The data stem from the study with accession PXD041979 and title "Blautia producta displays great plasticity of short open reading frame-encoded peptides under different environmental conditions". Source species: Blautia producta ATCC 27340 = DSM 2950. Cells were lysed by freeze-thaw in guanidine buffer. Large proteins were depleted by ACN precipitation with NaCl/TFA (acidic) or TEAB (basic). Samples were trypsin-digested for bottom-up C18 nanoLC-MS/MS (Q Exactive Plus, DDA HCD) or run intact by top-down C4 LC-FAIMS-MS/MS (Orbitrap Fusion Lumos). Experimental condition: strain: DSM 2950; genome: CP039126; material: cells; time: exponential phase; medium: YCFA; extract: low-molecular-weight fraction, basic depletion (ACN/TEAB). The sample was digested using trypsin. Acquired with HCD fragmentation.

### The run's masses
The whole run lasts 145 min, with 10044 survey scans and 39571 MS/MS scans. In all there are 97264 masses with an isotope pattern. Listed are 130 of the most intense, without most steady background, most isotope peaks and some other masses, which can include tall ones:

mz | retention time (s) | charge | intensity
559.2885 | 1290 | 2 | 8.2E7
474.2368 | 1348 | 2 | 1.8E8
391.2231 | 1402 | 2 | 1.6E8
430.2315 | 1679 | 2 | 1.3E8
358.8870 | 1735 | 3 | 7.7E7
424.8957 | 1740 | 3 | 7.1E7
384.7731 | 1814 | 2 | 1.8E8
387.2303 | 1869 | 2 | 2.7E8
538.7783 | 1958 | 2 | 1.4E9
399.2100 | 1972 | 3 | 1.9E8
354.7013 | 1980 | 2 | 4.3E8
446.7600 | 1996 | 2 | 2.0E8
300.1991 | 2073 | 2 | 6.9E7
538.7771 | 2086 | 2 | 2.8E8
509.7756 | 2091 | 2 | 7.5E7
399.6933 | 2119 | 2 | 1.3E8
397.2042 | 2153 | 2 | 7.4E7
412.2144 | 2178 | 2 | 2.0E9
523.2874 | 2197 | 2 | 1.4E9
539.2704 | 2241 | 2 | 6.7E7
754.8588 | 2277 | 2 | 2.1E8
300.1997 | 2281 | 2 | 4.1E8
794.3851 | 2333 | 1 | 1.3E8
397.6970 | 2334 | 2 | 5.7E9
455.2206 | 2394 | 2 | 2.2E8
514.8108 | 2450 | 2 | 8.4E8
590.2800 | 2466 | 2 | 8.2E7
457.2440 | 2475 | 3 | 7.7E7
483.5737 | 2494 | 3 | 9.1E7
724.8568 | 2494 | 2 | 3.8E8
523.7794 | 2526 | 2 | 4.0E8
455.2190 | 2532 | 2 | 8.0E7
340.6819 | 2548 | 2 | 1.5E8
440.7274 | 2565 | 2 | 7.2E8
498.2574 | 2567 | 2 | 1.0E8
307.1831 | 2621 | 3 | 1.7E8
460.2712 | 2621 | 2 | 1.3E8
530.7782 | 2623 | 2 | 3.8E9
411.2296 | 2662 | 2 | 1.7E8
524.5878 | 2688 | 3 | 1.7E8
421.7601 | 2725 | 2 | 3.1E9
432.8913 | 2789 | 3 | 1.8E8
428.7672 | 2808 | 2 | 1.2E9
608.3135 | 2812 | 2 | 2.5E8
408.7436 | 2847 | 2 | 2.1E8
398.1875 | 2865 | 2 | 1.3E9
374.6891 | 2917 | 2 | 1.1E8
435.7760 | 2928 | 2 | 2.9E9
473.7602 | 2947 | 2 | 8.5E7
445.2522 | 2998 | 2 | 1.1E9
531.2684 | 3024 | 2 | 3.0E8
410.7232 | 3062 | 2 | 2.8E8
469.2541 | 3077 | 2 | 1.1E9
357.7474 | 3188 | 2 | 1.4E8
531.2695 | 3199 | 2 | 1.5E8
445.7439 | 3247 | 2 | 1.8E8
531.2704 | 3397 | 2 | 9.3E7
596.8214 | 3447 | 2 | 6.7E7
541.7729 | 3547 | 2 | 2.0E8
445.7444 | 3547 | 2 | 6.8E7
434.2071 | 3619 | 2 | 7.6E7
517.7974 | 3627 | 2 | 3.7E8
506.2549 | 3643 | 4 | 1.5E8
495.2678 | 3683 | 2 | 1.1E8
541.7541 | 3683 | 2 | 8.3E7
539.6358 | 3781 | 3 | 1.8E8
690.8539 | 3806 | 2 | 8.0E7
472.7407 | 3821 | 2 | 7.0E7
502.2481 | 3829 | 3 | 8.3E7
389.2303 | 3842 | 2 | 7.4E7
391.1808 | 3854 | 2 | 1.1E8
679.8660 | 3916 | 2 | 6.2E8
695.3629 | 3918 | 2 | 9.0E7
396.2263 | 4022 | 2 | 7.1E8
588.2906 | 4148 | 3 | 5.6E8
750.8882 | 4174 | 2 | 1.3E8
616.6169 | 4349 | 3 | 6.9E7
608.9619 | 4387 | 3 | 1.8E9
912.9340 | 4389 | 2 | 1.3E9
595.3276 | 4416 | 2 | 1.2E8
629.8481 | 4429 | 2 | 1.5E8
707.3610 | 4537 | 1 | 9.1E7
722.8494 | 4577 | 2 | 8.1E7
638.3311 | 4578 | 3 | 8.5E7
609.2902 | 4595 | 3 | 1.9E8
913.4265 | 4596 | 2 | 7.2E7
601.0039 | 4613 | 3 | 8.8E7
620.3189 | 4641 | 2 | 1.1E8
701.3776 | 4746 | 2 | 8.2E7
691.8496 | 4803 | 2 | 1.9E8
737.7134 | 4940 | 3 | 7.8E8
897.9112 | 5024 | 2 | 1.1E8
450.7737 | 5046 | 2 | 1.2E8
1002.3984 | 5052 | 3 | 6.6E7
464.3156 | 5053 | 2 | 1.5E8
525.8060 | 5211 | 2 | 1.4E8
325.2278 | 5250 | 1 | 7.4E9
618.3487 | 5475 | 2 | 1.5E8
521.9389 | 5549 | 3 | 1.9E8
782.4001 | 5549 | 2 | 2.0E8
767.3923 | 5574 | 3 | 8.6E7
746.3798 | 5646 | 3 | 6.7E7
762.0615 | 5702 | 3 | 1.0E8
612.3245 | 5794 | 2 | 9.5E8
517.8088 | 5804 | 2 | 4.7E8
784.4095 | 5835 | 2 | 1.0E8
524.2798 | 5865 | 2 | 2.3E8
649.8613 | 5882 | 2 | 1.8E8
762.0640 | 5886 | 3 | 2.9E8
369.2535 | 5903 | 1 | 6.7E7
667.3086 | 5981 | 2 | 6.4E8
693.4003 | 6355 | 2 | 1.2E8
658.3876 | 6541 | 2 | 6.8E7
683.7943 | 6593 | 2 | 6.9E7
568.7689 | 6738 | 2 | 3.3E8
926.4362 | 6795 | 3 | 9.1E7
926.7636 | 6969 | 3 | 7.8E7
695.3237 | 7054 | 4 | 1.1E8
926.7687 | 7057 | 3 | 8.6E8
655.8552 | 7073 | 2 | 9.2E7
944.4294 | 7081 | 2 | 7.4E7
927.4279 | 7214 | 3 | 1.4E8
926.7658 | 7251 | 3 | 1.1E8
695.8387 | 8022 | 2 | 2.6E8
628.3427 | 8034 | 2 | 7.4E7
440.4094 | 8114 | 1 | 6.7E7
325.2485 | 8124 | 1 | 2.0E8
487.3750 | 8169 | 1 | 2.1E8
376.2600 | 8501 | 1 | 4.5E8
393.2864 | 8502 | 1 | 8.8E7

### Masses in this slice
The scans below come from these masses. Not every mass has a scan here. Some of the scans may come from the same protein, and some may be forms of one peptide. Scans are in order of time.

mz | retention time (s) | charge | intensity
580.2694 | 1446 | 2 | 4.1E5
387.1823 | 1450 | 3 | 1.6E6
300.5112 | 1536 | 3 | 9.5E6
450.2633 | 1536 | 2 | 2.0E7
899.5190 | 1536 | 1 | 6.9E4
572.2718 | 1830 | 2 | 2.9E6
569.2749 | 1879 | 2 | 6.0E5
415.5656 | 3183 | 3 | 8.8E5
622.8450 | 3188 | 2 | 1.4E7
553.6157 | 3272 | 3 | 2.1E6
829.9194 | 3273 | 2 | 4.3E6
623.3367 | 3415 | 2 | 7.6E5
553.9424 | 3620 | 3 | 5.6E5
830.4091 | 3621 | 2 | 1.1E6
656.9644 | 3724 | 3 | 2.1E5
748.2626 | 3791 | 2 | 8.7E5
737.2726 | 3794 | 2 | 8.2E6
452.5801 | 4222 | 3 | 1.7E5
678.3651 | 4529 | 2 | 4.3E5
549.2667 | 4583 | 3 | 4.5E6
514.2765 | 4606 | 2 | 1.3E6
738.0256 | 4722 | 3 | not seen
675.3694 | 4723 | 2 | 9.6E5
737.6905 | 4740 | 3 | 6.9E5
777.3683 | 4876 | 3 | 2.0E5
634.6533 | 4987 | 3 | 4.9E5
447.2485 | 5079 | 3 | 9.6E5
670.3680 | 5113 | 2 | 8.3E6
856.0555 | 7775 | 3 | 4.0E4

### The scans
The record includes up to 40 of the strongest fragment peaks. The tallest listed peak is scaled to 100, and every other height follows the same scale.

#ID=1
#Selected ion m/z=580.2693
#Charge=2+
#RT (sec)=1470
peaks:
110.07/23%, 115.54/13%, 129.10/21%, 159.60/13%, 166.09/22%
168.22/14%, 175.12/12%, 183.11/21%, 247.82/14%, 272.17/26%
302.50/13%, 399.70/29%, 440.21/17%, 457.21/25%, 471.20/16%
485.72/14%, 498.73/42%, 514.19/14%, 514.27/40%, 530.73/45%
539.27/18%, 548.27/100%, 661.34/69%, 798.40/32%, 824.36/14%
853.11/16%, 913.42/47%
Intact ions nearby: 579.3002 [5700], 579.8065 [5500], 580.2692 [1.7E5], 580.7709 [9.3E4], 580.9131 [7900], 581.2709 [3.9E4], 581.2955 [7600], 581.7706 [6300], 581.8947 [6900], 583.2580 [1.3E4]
Top hit: VM(ox)DHFQNPR 0.99
From: Fe-S cluster assembly scaffold protein NifU (nifU, A0ABX6JJR7)
Interpreted peaks: imm H (110.07) | y1 (175.12) | b2-CH4SO (183.11) | y2 (272.17) | y6²⁺ (399.70) | y7²⁺ (457.21) | y8-CH4SO²⁺ (498.73) | y4 (514.27) | y8²⁺ (530.73) | precursor-CH4SO²⁺ (548.27) | y5 (661.34) | y6 (798.40) | b7-CH4SO (824.36) | y7 (913.42)

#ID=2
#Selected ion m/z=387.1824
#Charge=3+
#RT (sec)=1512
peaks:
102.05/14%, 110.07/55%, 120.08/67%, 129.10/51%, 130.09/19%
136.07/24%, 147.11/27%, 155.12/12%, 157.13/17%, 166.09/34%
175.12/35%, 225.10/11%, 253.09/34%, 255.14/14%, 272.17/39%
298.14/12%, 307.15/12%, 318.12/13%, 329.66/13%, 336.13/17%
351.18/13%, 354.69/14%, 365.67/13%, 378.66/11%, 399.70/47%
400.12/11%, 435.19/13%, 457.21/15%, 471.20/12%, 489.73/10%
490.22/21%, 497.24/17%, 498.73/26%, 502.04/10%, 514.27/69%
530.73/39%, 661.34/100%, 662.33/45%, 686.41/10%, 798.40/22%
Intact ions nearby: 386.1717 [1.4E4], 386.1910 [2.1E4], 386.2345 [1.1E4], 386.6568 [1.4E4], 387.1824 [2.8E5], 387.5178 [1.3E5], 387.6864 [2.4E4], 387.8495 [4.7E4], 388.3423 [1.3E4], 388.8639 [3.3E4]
The same neutral mass as scan 1, in a different charge state. Recurring here: scan 1's y1, y2, y4, y5, y6, y6²⁺, y7²⁺ and y8²⁺.
Top hit: VM(ox)DHFQNPR 0.99
From: Fe-S cluster assembly scaffold protein NifU (nifU, A0ABX6JJR7)
Interpreted peaks: imm H (110.07) | imm F (120.08) | y1 (175.12) | int(DH-CO) (225.10) | int(DH) (253.09) | y2-NH3 (255.14) | y2 (272.17) | b3-CH4SO (298.14) | b6-H2O²⁺ (378.66) | y6²⁺ (399.70) | int(M(ox)DH) (400.12) | y7²⁺ (457.21) | y4-NH3 (497.24) | y8-CH4SO²⁺ (498.73) | y4 (514.27) | y8²⁺ (530.73) | y5 (661.34) | y6 (798.40)

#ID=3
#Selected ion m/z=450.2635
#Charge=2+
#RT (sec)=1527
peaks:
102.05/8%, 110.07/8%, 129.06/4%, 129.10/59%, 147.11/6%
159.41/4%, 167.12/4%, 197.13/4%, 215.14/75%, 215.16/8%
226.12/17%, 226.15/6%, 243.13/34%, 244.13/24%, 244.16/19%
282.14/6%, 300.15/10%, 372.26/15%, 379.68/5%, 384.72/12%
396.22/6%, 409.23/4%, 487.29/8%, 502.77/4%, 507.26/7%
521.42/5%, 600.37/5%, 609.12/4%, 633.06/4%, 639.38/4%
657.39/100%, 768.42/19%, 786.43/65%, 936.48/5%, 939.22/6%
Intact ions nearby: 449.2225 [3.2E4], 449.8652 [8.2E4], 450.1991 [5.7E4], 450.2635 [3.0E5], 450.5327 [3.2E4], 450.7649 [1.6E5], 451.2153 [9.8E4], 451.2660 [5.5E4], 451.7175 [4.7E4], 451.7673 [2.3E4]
Top hit: IEGLDKPK 0.99
From: Fe-S cluster assembly scaffold protein NifU (nifU, A0ABX6JJR7)
Interpreted peaks: imm E (102.05) | y1-H2O (129.10) | y1 (147.11) | a2 (215.14) | y2-H2O (226.15) | b2 (243.13) | int(DK) (244.13) | y2 (244.16) | b3-H2O (282.14) | b3 (300.15) | y3 (372.26) | y7-H2O²⁺ (384.72) | y4 (487.29) | y5 (600.37) | y6-H2O (639.38) | y6 (657.39) | y7-H2O (768.42) | y7 (786.43)

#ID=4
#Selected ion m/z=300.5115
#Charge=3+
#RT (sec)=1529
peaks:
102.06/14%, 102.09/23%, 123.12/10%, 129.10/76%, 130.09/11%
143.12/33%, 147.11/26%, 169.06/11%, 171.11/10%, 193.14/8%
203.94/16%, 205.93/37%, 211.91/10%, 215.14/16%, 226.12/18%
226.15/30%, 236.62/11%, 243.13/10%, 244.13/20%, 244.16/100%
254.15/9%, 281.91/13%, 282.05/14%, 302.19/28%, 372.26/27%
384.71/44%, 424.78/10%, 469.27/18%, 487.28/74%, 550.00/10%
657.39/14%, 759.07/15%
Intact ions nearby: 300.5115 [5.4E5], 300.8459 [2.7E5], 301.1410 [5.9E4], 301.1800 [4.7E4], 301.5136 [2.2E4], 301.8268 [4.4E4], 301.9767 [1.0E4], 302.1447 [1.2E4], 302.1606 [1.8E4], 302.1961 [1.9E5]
The same neutral mass as scan 3, in a different charge state and at about the same time. The peaks in common include scan 3's b2, y1, y2, y3, y4 and y6.
Top hit: IEGLDKPK 0.99
From: Fe-S cluster assembly scaffold protein NifU (nifU, A0ABX6JJR7)
Interpreted peaks: imm E (102.06) | y1-H2O (129.10) | y1-NH3 (130.09) | int(GL-CO) (143.12) | y1 (147.11) | int(GL) (171.11) | a2 (215.14) | y2-H2O (226.15) | b2 (243.13) | int(DK) (244.13) | y2 (244.16) | y3 (372.26) | y7-H2O²⁺ (384.71) | y4-H2O (469.27) | y4 (487.28) | y6 (657.39)

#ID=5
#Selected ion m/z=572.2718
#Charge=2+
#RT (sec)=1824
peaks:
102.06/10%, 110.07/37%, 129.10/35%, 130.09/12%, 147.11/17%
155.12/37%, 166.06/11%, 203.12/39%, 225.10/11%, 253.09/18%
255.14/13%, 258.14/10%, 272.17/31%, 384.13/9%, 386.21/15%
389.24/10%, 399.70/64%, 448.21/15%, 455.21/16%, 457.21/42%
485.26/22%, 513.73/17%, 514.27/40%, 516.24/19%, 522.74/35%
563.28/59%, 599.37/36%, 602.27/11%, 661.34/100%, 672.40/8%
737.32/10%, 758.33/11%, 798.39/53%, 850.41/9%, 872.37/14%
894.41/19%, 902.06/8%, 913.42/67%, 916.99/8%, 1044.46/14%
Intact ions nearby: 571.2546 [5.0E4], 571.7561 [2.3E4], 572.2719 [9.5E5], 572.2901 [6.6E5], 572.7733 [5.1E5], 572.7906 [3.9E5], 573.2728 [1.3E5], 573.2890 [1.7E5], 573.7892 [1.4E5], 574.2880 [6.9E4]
Relative to scan 1, the neutral mass is about 16.00 Da lighter. Recurring here: scan 1's y2, y4, y5, y6, y6²⁺, y7 and y7²⁺. Moved by the same mass, divided by the ion's charge: scan 1's y8²⁺ to 522.74.
Top hit: VMDHFQNPR 0.99
From: Fe-S cluster assembly scaffold protein NifU (nifU, A0ABX6JJR7)
Interpreted peaks: imm H (110.07) | a2 (203.12) | int(DH-CO) (225.10) | int(DH) (253.09) | y2-NH3 (255.14) | y2 (272.17) | int(MDH) (384.13) | y3 (386.21) | y6²⁺ (399.70) | y7-H2O²⁺ (448.21) | y7²⁺ (457.21) | y8-H2O²⁺ (513.73) | y4 (514.27) | y8²⁺ (522.74) | y5 (661.34) | b6 (758.33) | y6 (798.39) | b7 (872.37) | y7 (913.42) | y8 (1044.46)

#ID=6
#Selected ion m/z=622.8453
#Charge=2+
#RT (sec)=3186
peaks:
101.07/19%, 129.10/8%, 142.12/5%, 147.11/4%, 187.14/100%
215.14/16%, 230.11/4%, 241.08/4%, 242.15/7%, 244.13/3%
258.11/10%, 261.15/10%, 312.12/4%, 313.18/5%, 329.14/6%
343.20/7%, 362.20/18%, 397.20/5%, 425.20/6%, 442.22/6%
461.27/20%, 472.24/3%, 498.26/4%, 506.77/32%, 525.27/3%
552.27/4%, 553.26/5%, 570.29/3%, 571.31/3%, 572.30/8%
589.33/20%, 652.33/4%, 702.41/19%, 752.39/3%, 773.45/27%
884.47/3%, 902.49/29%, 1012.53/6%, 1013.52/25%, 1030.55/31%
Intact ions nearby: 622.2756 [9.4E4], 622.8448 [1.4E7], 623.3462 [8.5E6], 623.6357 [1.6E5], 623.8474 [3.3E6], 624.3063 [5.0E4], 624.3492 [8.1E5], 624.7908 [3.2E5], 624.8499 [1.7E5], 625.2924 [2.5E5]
Top hit: TIQEALQVTNK 0.99
From: Fe-S cluster assembly scaffold protein NifU (nifU, A0ABX6JJR7)
Interpreted peaks: imm Q (101.07) | y1-H2O (129.10) | y1 (147.11) | a2 (187.14) | b2 (215.14) | int(QE-CO) (230.11) | int(IQ) (242.15) | y2-NH3 (244.13) | int(QE) (258.11) | y2 (261.15) | int(ALQ) (313.18) | int(QEA) (329.14) | b3 (343.20) | y3 (362.20) | y4 (461.27) | b4 (472.24) | y9-H2O²⁺ (506.77) | b5-H2O (525.27) | y5-H2O (571.31) | y5-NH3 (572.30) | y5 (589.33) | y6 (702.41) | y7 (773.45) | y8 (902.49) | y9-H2O (1012.53) | y9-NH3 (1013.52) | y9 (1030.55)

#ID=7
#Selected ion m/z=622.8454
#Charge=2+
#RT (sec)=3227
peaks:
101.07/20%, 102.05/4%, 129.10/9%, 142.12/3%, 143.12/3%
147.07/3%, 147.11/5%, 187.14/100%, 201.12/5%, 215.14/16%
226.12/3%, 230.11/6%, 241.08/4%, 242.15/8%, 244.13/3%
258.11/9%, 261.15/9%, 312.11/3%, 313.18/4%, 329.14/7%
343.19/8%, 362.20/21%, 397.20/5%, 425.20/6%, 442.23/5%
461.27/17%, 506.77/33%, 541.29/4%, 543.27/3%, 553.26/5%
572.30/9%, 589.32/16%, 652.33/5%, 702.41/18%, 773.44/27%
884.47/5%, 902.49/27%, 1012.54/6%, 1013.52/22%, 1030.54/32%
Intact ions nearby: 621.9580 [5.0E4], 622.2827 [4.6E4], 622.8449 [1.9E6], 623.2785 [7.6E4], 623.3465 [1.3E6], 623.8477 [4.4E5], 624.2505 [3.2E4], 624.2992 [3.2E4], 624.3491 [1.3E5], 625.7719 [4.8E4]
The same precursor as scan 6. Shared peaks include scan 6's y2, y3, y4, y5, y6, y7, y8 and y9.
Top hit: TIQEALQVTNK 0.99
From: Fe-S cluster assembly scaffold protein NifU (nifU, A0ABX6JJR7)
Interpreted peaks: imm Q (101.07) | imm E (102.05) | y1-H2O (129.10) | y1 (147.11) | a2 (187.14) | int(VT) (201.12) | b2 (215.14) | int(QE-CO) (230.11) | int(IQ) (242.15) | y2-NH3 (244.13) | int(QE) (258.11) | y2 (261.15) | int(ALQ) (313.18) | int(QEA) (329.14) | b3 (343.19) | y3 (362.20) | int(IQEA) (442.23) | y4 (461.27) | y9-H2O²⁺ (506.77) | b5 (543.27) | y5-NH3 (572.30) | y5 (589.32) | y6 (702.41) | y7 (773.44) | y8-H2O (884.47) | y8 (902.49) | y9-H2O (1012.54) | y9-NH3 (1013.52) | y9 (1030.54)

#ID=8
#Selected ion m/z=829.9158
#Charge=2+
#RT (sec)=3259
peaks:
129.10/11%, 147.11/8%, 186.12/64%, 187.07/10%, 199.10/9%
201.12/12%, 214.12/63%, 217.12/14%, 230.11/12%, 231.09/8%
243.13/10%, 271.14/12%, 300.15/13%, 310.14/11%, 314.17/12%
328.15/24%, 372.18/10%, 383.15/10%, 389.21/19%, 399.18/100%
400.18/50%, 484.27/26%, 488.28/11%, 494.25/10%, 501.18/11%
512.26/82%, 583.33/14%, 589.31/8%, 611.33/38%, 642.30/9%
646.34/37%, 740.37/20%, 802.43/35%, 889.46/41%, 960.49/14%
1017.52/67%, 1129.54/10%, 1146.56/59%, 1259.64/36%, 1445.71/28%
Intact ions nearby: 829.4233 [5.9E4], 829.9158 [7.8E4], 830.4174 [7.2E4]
Top hit: NVGEIEGASGVGTVGNAK 0.90
From: Fe-S cluster assembly scaffold protein NifU (nifU, A0ABX6JJR7)
Interpreted peaks: y1-H2O (129.10) | y1 (147.11) | a2 (186.12) | int(GE) (187.07) | y2-NH3 (201.12) | b2 (214.12) | int(EI) (243.13) | b3 (271.14) | int(GEI) (300.15) | y4-NH3 (372.18) | b4-NH3 (383.15) | y4 (389.21) | b4 (400.18) | y5 (488.28) | b6 (642.30) | y7 (646.34) | y9 (802.43) | y10 (889.46) | y11 (960.49) | y12 (1017.52) | y13-NH3 (1129.54) | y13 (1146.56) | y14 (1259.64) | y16 (1445.71)

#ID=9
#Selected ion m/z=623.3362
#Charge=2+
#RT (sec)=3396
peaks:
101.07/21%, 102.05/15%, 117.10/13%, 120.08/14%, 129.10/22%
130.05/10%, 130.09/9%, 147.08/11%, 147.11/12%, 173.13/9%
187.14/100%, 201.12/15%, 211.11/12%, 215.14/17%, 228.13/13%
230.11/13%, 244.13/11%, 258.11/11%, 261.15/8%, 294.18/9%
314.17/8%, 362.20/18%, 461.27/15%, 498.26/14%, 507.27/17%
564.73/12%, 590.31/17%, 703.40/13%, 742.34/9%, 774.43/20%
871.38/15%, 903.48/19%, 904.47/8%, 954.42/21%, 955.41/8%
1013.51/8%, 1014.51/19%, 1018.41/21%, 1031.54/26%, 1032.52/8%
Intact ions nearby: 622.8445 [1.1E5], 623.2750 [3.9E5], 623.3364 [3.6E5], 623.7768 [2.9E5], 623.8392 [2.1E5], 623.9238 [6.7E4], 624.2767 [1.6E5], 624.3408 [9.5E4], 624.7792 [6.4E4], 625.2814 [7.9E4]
Relative to scan 7, the neutral mass is about 0.98 Da heavier. Recurring here: scan 7's b2, y1, y2, y3 and y4. Moved by the same mass: scan 7's y5 to 590.31, y6 to 703.40, y7 to 774.43, y8 to 903.48, y9 to 1031.54.
Top hit: TIQEALQ(deam)VTNK 0.99
From: Fe-S cluster assembly scaffold protein NifU (nifU, A0ABX6JJR7)
Interpreted peaks: imm Q (101.07) | imm E (102.05) | y1-H2O (129.10) | y1-NH3 (130.09) | y1 (147.11) | int(VT-CO) (173.13) | a2 (187.14) | int(VT) (201.12) | b2 (215.14) | int(QE-CO) (230.11) | y2-NH3 (244.13) | int(QE) (258.11) | y2 (261.15) | int(EAL) (314.17) | y3 (362.20) | y4 (461.27) | y9-H2O²⁺ (507.27) | y5 (590.31) | y6 (703.40) | y7 (774.43) | y8 (903.48) | y9-H2O (1013.51) | y9-NH3 (1014.51) | y9 (1031.54)

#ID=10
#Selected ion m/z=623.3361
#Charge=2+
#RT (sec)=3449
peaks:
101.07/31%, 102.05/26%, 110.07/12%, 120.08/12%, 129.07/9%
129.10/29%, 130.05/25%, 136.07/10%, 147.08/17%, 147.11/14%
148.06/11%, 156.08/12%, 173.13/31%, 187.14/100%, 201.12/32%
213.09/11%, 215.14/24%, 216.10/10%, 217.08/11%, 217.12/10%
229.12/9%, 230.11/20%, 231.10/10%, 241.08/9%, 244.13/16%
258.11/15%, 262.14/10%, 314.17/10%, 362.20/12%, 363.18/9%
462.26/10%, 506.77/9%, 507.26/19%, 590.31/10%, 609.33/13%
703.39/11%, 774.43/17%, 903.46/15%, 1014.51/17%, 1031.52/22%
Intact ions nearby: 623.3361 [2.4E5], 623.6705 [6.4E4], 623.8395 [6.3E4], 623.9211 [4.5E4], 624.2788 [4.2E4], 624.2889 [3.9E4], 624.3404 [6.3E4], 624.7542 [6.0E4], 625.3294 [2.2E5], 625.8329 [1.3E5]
The same precursor as scan 9. A modification may sit on another residue here, which would move the fragments between the two sites. Shared peaks include that scan's b2, y1, y5, y6, y7, y8 and y9.
Top hit: TIQEALQVTN(deam)K 0.98
From: Fe-S cluster assembly scaffold protein NifU (nifU, A0ABX6JJR7)
Interpreted peaks: imm Q (101.07) | imm E (102.05) | y1-H2O (129.10) | y1 (147.11) | a2 (187.14) | b2 (215.14) | y2-H2O (244.13) | y2 (262.14) | int(EAL) (314.17) | y3 (363.18) | y4 (462.26) | y9-H2O²⁺ (507.26) | y5 (590.31) | y6 (703.39) | y7 (774.43) | y8 (903.46) | y9-NH3 (1014.51) | y9 (1031.52)

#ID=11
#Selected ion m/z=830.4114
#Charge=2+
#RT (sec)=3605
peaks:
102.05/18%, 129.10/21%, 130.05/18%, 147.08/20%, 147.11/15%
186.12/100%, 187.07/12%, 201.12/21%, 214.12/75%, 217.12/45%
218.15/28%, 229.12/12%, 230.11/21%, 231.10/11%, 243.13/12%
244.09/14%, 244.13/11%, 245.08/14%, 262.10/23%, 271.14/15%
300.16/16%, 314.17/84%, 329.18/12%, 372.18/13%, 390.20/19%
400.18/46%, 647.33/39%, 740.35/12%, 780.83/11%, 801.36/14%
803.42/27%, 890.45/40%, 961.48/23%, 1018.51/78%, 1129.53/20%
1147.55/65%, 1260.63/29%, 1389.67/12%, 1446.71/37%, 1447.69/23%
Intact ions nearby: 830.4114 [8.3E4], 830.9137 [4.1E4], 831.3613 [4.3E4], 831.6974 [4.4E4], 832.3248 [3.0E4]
Compared with scan 8, the neutral mass is about 0.99 Da heavier. The peaks in common include scan 8's b2, b3, b4 and y1. Moved by the same mass: that scan's y4 to 390.20, y7 to 647.33, y9 to 803.42, y10 to 890.45, y11 to 961.48.
Top hit: NVGEIEGASGVGTVGN(deam)AK 0.98
From: Fe-S cluster assembly scaffold protein NifU (nifU, A0ABX6JJR7)
Interpreted peaks: imm E (102.05) | y1-H2O (129.10) | y1 (147.11) | a2 (186.12) | int(GE) (187.07) | y2-NH3 (201.12) | b2 (214.12) | y2 (218.15) | int(EI) (243.13) | int(GN(deam)A) (244.09) | int(SGV) (244.13) | b3 (271.14) | int(GEI) (300.16) | y4-H2O (372.18) | y4 (390.20) | b4 (400.18) | y7 (647.33) | y9 (803.42) | y10 (890.45) | y11 (961.48) | y12 (1018.51) | y13-H2O (1129.53) | y13 (1147.55) | y14 (1260.63) | y15 (1389.67) | y16 (1446.71)

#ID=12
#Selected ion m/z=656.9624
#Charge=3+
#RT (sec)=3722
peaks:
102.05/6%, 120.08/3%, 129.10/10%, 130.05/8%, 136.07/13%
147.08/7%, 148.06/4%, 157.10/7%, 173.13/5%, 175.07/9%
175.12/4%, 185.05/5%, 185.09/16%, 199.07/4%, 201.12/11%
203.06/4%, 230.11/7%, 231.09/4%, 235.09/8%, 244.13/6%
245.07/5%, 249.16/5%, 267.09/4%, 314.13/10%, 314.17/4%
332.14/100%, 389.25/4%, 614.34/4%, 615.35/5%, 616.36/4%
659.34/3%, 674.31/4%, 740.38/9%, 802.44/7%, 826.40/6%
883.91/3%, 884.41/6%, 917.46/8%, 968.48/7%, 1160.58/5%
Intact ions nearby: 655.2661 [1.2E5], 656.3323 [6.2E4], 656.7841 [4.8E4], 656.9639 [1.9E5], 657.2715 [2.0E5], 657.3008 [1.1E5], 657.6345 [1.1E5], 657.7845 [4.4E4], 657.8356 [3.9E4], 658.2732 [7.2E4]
Top hit: DSDGDGYVDKDGENLTIR 0.90
From: ABC transporter substrate-binding protein (GXM18_23095, A0ABX6JD72)
Interpreted peaks: imm E (102.05) | imm Y (136.07) | a2 (175.07) | y1 (175.12) | b2-H2O (185.05) | b2 (203.06) | y3 (389.25) | y13²⁺ (740.38) | y7 (802.44) | y15²⁺ (826.40) | y16²⁺ (883.91) | y16²⁺ 13C (884.41) | y8 (917.46) | y10 (1160.58)

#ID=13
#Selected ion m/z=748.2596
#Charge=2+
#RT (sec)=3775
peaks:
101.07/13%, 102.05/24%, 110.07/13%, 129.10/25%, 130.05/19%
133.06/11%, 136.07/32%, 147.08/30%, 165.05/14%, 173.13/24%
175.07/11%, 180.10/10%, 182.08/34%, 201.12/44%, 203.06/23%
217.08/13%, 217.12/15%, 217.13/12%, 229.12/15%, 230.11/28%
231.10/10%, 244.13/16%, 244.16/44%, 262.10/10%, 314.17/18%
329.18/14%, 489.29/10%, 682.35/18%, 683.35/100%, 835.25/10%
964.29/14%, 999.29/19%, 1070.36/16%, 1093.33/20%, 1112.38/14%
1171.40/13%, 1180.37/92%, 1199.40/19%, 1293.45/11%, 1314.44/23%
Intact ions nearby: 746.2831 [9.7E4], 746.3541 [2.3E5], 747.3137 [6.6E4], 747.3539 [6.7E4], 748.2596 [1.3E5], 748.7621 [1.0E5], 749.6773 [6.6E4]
Top hit: SDISEEEEEEDY and a sodium ion in place of a proton (+21.982 Da), position not fixed by the fragments 0.90
From: Fe-S cluster assembly scaffold protein NifU (nifU, A0ABX6JJR7)
Interpreted peaks: imm E (102.05) | imm Y (136.07) | a2 (175.07) | y1 (182.08) | b2 (203.06) | y6 (835.25) | y7 (964.29) | b9 (1070.36) | y8 (1093.33) | y9 (1180.37) | b10 (1199.40) | y10 (1293.45) | b11 (1314.44)

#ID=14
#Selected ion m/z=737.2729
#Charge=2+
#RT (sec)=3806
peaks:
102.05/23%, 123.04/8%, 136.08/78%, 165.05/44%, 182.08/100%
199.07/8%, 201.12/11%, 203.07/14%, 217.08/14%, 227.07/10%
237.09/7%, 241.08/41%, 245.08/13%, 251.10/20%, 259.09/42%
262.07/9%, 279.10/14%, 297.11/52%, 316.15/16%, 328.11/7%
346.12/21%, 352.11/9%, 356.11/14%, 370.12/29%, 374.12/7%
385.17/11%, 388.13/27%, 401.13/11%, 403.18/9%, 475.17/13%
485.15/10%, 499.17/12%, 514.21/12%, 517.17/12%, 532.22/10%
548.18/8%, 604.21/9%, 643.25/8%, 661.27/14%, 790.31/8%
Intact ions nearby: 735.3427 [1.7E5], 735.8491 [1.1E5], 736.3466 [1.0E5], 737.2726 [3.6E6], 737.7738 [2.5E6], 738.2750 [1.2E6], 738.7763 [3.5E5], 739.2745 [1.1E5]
Top hit: SDISEEEEEEDY 0.99
From: Fe-S cluster assembly scaffold protein NifU (nifU, A0ABX6JJR7)
Interpreted peaks: imm E (102.05) | imm Y (136.08) | y1 (182.08) | int(SE-H2O) (199.07) | int(IS) (201.12) | b2 (203.07) | int(SE) (217.08) | int(ED-H2O) (227.07) | int(EE-H2O) (241.08) | int(ED) (245.08) | int(EE) (259.09) | y2-H2O (279.10) | y2 (297.11) | b3 (316.15) | int(SEE-H2O) (328.11) | int(SEE) (346.12) | int(EED-H2O) (356.11) | int(EEE-H2O) (370.12) | int(EED) (374.12) | b4-H2O (385.17) | int(EEE) (388.13) | b4 (403.18) | int(SEEE) (475.17) | b5-H2O (514.21) | int(EEEE) (517.17) | b5 (532.22) | b6-H2O (643.25) | b6 (661.27) | b7 (790.31)

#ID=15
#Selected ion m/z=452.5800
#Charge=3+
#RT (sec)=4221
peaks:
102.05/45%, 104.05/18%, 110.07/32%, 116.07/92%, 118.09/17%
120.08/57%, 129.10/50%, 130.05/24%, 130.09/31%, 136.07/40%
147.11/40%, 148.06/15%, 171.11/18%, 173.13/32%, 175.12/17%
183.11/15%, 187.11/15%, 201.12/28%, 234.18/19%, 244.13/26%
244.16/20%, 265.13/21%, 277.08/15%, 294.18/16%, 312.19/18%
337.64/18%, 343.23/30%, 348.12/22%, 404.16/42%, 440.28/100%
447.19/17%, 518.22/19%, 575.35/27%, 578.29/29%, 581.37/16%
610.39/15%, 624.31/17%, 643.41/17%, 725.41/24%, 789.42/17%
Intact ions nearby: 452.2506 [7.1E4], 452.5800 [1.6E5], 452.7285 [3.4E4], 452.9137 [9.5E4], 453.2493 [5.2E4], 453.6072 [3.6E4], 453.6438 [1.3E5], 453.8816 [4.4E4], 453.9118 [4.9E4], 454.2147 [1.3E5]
Top hit: AVM(ox)EALDGLPPVK 0.99
From: Fe-S cluster assembly scaffold protein NifU (nifU, A0ABX6JJR7)
Interpreted peaks: imm E (102.05) | imm M (104.05) | y1-H2O (129.10) | y1-NH3 (130.09) | y1 (147.11) | b2 (171.11) | int(PPV) (294.18) | y3 (343.23) | int(M(ox)EA) (348.12) | y4 (440.28) | b4 (447.19) | b5 (518.22) | y6 (610.39) | y7 (725.41)

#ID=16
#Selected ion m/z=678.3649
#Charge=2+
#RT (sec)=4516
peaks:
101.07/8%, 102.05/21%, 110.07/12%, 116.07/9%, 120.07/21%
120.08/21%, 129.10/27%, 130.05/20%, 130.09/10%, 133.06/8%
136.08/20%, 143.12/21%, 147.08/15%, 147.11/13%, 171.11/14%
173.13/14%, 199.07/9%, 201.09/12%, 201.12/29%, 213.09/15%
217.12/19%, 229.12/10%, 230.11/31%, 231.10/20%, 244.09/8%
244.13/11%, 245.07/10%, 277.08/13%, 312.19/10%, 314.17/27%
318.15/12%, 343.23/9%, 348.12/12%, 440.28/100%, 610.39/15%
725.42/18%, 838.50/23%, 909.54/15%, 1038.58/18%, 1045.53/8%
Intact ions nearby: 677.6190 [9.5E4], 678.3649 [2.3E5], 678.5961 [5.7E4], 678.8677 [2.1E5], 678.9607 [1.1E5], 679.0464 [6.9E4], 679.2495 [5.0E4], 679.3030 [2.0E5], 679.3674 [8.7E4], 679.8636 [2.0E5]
Same neutral mass as scan 15, in a different charge state, but 5 min later. Shared peaks include scan 15's b2, y1, y3, y4, y6 and y7.
Top hit: AVM(ox)EALDGLPPVK 0.99
From: Fe-S cluster assembly scaffold protein NifU (nifU, A0ABX6JJR7)
Interpreted peaks: imm E (102.05) | y1-H2O (129.10) | y1-NH3 (130.09) | a2 (143.12) | y1 (147.11) | b2 (171.11) | int(EAL) (314.17) | b3 (318.15) | y3 (343.23) | int(M(ox)EA) (348.12) | y4 (440.28) | y6 (610.39) | y7 (725.42) | y8 (838.50) | y9 (909.54) | y10 (1038.58)

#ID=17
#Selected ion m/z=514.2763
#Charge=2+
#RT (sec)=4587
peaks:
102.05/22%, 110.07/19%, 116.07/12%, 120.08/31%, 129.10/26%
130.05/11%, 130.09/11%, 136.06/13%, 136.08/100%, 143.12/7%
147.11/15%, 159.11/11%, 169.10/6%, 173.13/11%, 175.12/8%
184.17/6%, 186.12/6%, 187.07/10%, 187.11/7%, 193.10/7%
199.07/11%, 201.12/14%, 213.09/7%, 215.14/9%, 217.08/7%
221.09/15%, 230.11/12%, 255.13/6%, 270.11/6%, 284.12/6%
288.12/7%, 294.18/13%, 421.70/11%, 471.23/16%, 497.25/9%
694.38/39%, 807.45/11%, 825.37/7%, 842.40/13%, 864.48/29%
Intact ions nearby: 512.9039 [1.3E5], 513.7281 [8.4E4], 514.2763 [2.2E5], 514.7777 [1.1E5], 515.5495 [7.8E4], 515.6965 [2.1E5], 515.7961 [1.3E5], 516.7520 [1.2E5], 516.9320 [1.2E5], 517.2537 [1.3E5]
Top hit: YGIGETLFK 0.99
From: ABC transporter substrate-binding protein (GXM18_23095, A0ABX6JD72)
Interpreted peaks: imm E (102.05) | imm F (120.08) | y1-H2O (129.10) | y1-NH3 (130.09) | imm Y (136.08) | y1 (147.11) | int(GE) (187.07) | a2 (193.10) | int(TL) (215.14) | b2 (221.09) | int(GET-H2O) (270.11) | int(GET) (288.12) | y2 (294.18) | y6 (694.38) | y7 (807.45) | y8 (864.48)

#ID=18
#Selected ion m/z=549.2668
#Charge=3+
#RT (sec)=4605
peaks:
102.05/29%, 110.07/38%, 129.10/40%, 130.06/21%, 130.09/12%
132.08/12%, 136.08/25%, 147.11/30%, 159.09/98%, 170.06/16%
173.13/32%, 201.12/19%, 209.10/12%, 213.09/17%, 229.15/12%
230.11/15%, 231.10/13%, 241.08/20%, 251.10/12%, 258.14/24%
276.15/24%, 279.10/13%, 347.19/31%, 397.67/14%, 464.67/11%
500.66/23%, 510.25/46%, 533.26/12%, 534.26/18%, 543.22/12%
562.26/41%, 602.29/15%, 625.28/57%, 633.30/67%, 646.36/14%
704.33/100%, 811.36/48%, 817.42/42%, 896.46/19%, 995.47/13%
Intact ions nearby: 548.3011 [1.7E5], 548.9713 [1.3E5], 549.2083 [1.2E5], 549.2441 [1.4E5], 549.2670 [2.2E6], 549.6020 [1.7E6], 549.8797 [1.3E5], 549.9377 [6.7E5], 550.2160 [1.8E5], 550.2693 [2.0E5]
Top hit: EEAIHAALWDYAEK 0.99
From: Fe-S cluster assembly scaffold protein NifU (nifU, A0ABX6JJR7)
Interpreted peaks: a1 (102.05) | imm H (110.07) | y1-H2O (129.10) | y1-NH3 (130.09) | imm Y (136.08) | y1 (147.11) | imm W (159.09) | int(HA) (209.10) | a2 (231.10) | b2-H2O (241.08) | int(DY-CO) (251.10) | y2-H2O (258.14) | y2 (276.15) | int(DY) (279.10) | y3 (347.19) | y6-NH3²⁺ (397.67) | y4 (510.25) | b5-H2O (562.26) | y10²⁺ (602.29) | y5 (625.28) | b6-H2O (633.30) | b7-H2O (704.33) | y6 (811.36) | b8-H2O (817.42) | y8 (995.47)

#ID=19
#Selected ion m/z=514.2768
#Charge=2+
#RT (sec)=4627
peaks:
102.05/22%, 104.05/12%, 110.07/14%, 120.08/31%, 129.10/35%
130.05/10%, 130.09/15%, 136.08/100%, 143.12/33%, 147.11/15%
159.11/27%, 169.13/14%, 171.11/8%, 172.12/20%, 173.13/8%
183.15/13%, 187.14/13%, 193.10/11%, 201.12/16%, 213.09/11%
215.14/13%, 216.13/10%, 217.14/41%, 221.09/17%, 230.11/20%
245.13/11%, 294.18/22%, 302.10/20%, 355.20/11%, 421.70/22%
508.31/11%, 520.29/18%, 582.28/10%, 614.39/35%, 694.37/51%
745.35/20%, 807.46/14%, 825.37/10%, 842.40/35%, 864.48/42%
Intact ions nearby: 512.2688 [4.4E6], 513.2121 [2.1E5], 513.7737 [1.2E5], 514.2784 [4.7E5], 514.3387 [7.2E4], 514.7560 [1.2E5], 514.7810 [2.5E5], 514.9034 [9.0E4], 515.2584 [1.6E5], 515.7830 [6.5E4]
Same precursor as scan 17. Shared peaks include scan 17's b2, y1, y2, y6, y7 and y8.
Top hit: YGIGETLFK 0.99
From: ABC transporter substrate-binding protein (GXM18_23095, A0ABX6JD72)
Interpreted peaks: imm E (102.05) | imm F (120.08) | y1-H2O (129.10) | y1-NH3 (130.09) | imm Y (136.08) | y1 (147.11) | a2 (193.10) | b2 (221.09) | y2 (294.18) | y4 (508.31) | y6 (694.37) | y7 (807.46) | y8 (864.48)

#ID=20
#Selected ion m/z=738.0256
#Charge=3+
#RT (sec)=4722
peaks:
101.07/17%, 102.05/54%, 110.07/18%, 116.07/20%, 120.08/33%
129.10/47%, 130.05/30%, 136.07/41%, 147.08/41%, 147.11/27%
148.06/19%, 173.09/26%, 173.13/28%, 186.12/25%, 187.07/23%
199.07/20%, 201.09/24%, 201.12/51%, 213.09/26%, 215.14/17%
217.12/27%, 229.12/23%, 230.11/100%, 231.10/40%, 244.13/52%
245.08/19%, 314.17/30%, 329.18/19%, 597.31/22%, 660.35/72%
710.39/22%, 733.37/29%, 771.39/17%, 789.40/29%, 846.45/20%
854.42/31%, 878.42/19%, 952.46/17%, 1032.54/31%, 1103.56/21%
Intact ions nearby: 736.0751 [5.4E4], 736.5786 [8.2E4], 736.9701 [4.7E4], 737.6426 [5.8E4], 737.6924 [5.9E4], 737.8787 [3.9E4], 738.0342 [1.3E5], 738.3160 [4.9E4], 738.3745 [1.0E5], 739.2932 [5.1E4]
Top hit: ALHQFLFGEESYEPSETVK picked at isotope +1 0.90
From: LCP family protein (GXM18_22405, A0ABX6JGP1)
Interpreted peaks: imm Q (101.07) | imm E (102.05) | imm H (110.07) | imm F (120.08) | y1-H2O (129.10) | imm Y (136.07) | y1 (147.11) | b5 (597.31) | y6 (660.35) | b6 (710.39) | y7-H2O (771.39) | y7 (789.40) | y8 (952.46)

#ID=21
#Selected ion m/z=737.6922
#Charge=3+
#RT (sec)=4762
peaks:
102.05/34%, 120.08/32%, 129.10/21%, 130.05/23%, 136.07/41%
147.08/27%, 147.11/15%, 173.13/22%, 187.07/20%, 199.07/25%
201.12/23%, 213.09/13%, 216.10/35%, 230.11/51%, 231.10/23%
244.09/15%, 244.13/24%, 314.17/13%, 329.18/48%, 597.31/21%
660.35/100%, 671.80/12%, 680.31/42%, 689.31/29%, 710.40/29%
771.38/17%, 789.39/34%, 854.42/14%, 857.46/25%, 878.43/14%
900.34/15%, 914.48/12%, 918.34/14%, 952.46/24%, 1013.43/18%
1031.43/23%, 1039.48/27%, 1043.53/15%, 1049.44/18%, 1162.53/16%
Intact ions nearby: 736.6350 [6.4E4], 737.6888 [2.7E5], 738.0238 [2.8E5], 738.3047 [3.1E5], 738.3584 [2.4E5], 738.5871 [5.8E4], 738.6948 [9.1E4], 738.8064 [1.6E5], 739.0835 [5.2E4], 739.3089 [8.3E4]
Top hit: ALHQFLFGEESYEPSETVK 0.99
From: LCP family protein (GXM18_22405, A0ABX6JGP1)
Interpreted peaks: imm E (102.05) | imm F (120.08) | y1-H2O (129.10) | imm Y (136.07) | y1 (147.11) | b5 (597.31) | y6 (660.35) | b6 (710.40) | y7-H2O (771.38) | y7 (789.39) | b7 (857.46) | b8 (914.48) | y8 (952.46) | y9 (1039.48) | b9 (1043.53)

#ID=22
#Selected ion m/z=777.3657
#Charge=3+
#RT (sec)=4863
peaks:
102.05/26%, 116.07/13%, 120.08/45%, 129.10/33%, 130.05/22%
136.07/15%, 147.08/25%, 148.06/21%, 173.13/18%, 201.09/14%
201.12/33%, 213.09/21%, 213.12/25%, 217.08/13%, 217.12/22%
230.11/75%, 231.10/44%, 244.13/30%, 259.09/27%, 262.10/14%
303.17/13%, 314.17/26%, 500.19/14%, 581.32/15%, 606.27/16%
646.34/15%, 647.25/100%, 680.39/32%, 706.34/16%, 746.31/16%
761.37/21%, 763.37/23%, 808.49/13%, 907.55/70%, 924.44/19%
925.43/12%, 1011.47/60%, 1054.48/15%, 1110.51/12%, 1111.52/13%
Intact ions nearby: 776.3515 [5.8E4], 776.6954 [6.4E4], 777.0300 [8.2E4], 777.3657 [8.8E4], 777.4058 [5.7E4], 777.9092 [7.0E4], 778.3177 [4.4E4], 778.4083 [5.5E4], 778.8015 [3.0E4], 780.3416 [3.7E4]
Top hit: RSDYIAGFSGFGNSYVSDEQK picked at isotope +3 0.55
From: LCP family protein (GXM18_22405, A0ABX6JGP1), if the peptide is right
Interpreted peaks: imm E (102.05) | imm F (120.08) | y1-H2O (129.10) | imm Y (136.07) | y5 (606.27) | b6 (706.34) | b7 (763.37) | b10 (1054.48)

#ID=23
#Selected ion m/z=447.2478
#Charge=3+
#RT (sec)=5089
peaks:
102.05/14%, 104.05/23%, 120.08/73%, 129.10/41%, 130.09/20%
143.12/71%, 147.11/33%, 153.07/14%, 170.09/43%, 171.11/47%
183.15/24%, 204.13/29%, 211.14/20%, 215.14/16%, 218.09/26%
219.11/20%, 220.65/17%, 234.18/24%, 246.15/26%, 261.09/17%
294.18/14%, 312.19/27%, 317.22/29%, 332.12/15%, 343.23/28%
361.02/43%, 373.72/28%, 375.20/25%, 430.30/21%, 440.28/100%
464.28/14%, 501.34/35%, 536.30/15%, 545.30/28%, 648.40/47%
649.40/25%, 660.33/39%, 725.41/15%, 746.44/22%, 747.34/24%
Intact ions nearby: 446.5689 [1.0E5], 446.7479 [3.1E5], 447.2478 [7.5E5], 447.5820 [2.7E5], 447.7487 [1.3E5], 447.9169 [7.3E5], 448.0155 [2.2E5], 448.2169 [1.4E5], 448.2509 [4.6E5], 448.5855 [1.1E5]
Compared with scan 16, this peptide measures about 15.99 Da lighter. Recurring here: that scan's b2, y1, y3, y4 and y7.
Top hit: AVMEALDGLPPVK 0.90
From: Fe-S cluster assembly scaffold protein NifU (nifU, A0ABX6JJR7)
Interpreted peaks: imm E (102.05) | imm M (104.05) | y1-H2O (129.10) | y1-NH3 (130.09) | a2 (143.12) | y1 (147.11) | b2 (171.11) | y4²⁺ (220.65) | int(PPV) (294.18) | int(MEA) (332.12) | y3 (343.23) | y4 (440.28) | y7 (725.41)

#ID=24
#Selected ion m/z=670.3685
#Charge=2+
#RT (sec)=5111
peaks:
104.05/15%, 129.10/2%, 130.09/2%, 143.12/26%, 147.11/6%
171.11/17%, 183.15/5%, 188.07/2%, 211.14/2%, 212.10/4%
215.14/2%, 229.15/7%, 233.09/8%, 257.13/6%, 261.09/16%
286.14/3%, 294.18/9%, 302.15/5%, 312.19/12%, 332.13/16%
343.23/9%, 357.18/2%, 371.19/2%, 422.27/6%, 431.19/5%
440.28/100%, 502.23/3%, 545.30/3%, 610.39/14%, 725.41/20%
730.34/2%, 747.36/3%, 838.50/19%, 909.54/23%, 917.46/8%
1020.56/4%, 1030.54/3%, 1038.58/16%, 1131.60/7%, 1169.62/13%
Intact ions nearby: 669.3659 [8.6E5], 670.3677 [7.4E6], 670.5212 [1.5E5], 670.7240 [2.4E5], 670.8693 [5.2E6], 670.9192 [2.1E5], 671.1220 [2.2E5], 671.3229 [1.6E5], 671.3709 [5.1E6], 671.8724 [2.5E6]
The same neutral mass as scan 23, at another charge and at about the same time. Recurring here: that scan's b2, y1, y3, y4 and y7.
Top hit: AVMEALDGLPPVK 0.99
From: Fe-S cluster assembly scaffold protein NifU (nifU, A0ABX6JJR7)
Interpreted peaks: imm M (104.05) | y1-H2O (129.10) | y1-NH3 (130.09) | a2 (143.12) | y1 (147.11) | b2 (171.11) | int(LP-CO) (183.15) | int(LP) (211.14) | y2-NH3 (229.15) | int(ME-CO) (233.09) | int(ME) (261.09) | int(LDG) (286.14) | int(PPV) (294.18) | b3 (302.15) | int(MEA) (332.13) | y3 (343.23) | int(ALDG) (357.18) | y4-H2O (422.27) | b4 (431.19) | y4 (440.28) | b5 (502.23) | y6 (610.39) | y7 (725.41) | b7 (730.34) | y8 (838.50) | y9 (909.54) | y10-H2O (1020.56) | y10 (1038.58) | y11 (1169.62)

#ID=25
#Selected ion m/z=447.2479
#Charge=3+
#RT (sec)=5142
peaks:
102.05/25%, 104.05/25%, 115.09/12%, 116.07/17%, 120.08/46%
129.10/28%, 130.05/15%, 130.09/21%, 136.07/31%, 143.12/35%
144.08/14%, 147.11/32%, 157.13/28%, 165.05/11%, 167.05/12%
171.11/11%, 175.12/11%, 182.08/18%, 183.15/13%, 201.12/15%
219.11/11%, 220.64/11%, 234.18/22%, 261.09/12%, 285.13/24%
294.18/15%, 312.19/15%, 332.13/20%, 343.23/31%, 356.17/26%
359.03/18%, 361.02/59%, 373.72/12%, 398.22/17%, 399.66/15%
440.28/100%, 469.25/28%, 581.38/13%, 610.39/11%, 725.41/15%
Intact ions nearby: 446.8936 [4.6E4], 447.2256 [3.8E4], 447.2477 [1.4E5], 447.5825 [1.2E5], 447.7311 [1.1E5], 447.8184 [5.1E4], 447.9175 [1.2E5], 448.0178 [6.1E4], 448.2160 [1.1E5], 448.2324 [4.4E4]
The same precursor as scan 23. Shared peaks include scan 23's b2, y1, y3, y4, y4²⁺ and y7.
Top hit: AVMEALDGLPPVK 0.99
From: Fe-S cluster assembly scaffold protein NifU (nifU, A0ABX6JJR7)
Interpreted peaks: imm E (102.05) | imm M (104.05) | y1-H2O (129.10) | y1-NH3 (130.09) | a2 (143.12) | y1 (147.11) | b2 (171.11) | y4²⁺ (220.64) | int(PPV) (294.18) | int(MEA) (332.13) | y3 (343.23) | y4 (440.28) | y6 (610.39) | y7 (725.41)

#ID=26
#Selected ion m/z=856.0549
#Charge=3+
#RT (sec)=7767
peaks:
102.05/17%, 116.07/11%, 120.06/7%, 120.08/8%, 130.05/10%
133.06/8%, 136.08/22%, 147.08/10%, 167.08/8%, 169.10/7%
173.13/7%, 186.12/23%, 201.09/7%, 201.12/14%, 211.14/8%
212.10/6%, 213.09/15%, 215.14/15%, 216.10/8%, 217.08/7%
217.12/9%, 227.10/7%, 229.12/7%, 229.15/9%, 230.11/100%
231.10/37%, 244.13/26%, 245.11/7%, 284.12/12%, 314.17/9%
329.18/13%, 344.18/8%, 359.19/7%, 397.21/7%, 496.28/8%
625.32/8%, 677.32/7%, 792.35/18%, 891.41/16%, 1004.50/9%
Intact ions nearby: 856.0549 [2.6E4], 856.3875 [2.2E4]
Top hit: EMEPEPWLAEGYELVDENTWK picked at isotope +1 0.60
From: ABC transporter substrate-binding protein (GXM18_23095, A0ABX6JD72), if the peptide is right
Interpreted peaks: a1 (102.05) | imm Y (136.08) | y5 (677.32) | y6 (792.35) | y7 (891.41) | y8 (1004.50)

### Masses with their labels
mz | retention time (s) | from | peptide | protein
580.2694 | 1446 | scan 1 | VM(ox)DHFQNPR | nifU
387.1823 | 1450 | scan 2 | VM(ox)DHFQNPR | nifU
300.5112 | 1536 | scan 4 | IEGLDKPK | nifU
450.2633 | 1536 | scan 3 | IEGLDKPK | nifU
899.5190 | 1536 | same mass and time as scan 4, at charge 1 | IEGLDKPK | nifU
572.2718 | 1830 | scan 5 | VMDHFQNPR | nifU
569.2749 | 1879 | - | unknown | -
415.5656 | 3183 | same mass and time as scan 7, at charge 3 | TIQEALQVTNK | nifU
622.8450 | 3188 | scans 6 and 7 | TIQEALQVTNK | nifU
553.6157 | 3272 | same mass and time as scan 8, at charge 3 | NVGEIEGASGVGTVGNAK | nifU
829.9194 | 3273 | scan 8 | NVGEIEGASGVGTVGNAK | nifU
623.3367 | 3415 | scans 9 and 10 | TIQEALQ(deam)VTNK | nifU
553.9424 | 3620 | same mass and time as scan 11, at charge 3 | NVGEIEGASGVGTVGN(deam)AK | nifU
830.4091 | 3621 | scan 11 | NVGEIEGASGVGTVGN(deam)AK | nifU
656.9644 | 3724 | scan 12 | DSDGDGYVDKDGENLTIR | ABC transporter substrate-binding protein (A0ABX6JD72)
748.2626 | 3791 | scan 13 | SDISEEEEEEDY with a sodium ion in place of a proton (+21.982 Da); the site is not settled | nifU
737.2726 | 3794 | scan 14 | SDISEEEEEEDY | nifU
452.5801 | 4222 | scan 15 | AVM(ox)EALDGLPPVK | nifU
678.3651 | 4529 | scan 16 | AVM(ox)EALDGLPPVK | nifU
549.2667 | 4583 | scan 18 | EEAIHAALWDYAEK | nifU
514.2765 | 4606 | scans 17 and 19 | YGIGETLFK | ABC transporter substrate-binding protein (A0ABX6JD72)
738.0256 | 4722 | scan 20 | ALHQFLFGEESYEPSETVK picked at isotope +1 | LCP family protein (A0ABX6JGP1)
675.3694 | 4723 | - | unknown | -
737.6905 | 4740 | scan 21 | ALHQFLFGEESYEPSETVK | LCP family protein (A0ABX6JGP1)
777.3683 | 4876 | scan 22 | RSDYIAGFSGFGNSYVSDEQK picked at isotope +3 (uncertain) | LCP family protein (A0ABX6JGP1), if the peptide is right
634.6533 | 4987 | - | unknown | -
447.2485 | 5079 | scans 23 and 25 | AVMEALDGLPPVK | nifU
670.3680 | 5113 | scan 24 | AVMEALDGLPPVK | nifU
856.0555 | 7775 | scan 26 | EMEPEPWLAEGYELVDENTWK picked at isotope +1 (uncertain) | ABC transporter substrate-binding protein (A0ABX6JD72), if the peptide is right

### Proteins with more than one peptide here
- Scans 1, 2, 3, 4, 5, 6, 7, 8, 9, 10, 11, 13, 14, 15, 16, 18, 23, 24 and 25: 7 peptides of Fe-S cluster assembly scaffold protein NifU (nifU, A0ABX6JJR7). These scans cover residues 6-32, 77-100, 108-121 and 126-145 of its 145 residues.
- Scans 12, 17 and 19: 2 peptides of ABC transporter substrate-binding protein (GXM18_23095, A0ABX6JD72). These scans cover residues 82-90 and 361-378 of its 531 residues. Scan 26 may belong here too.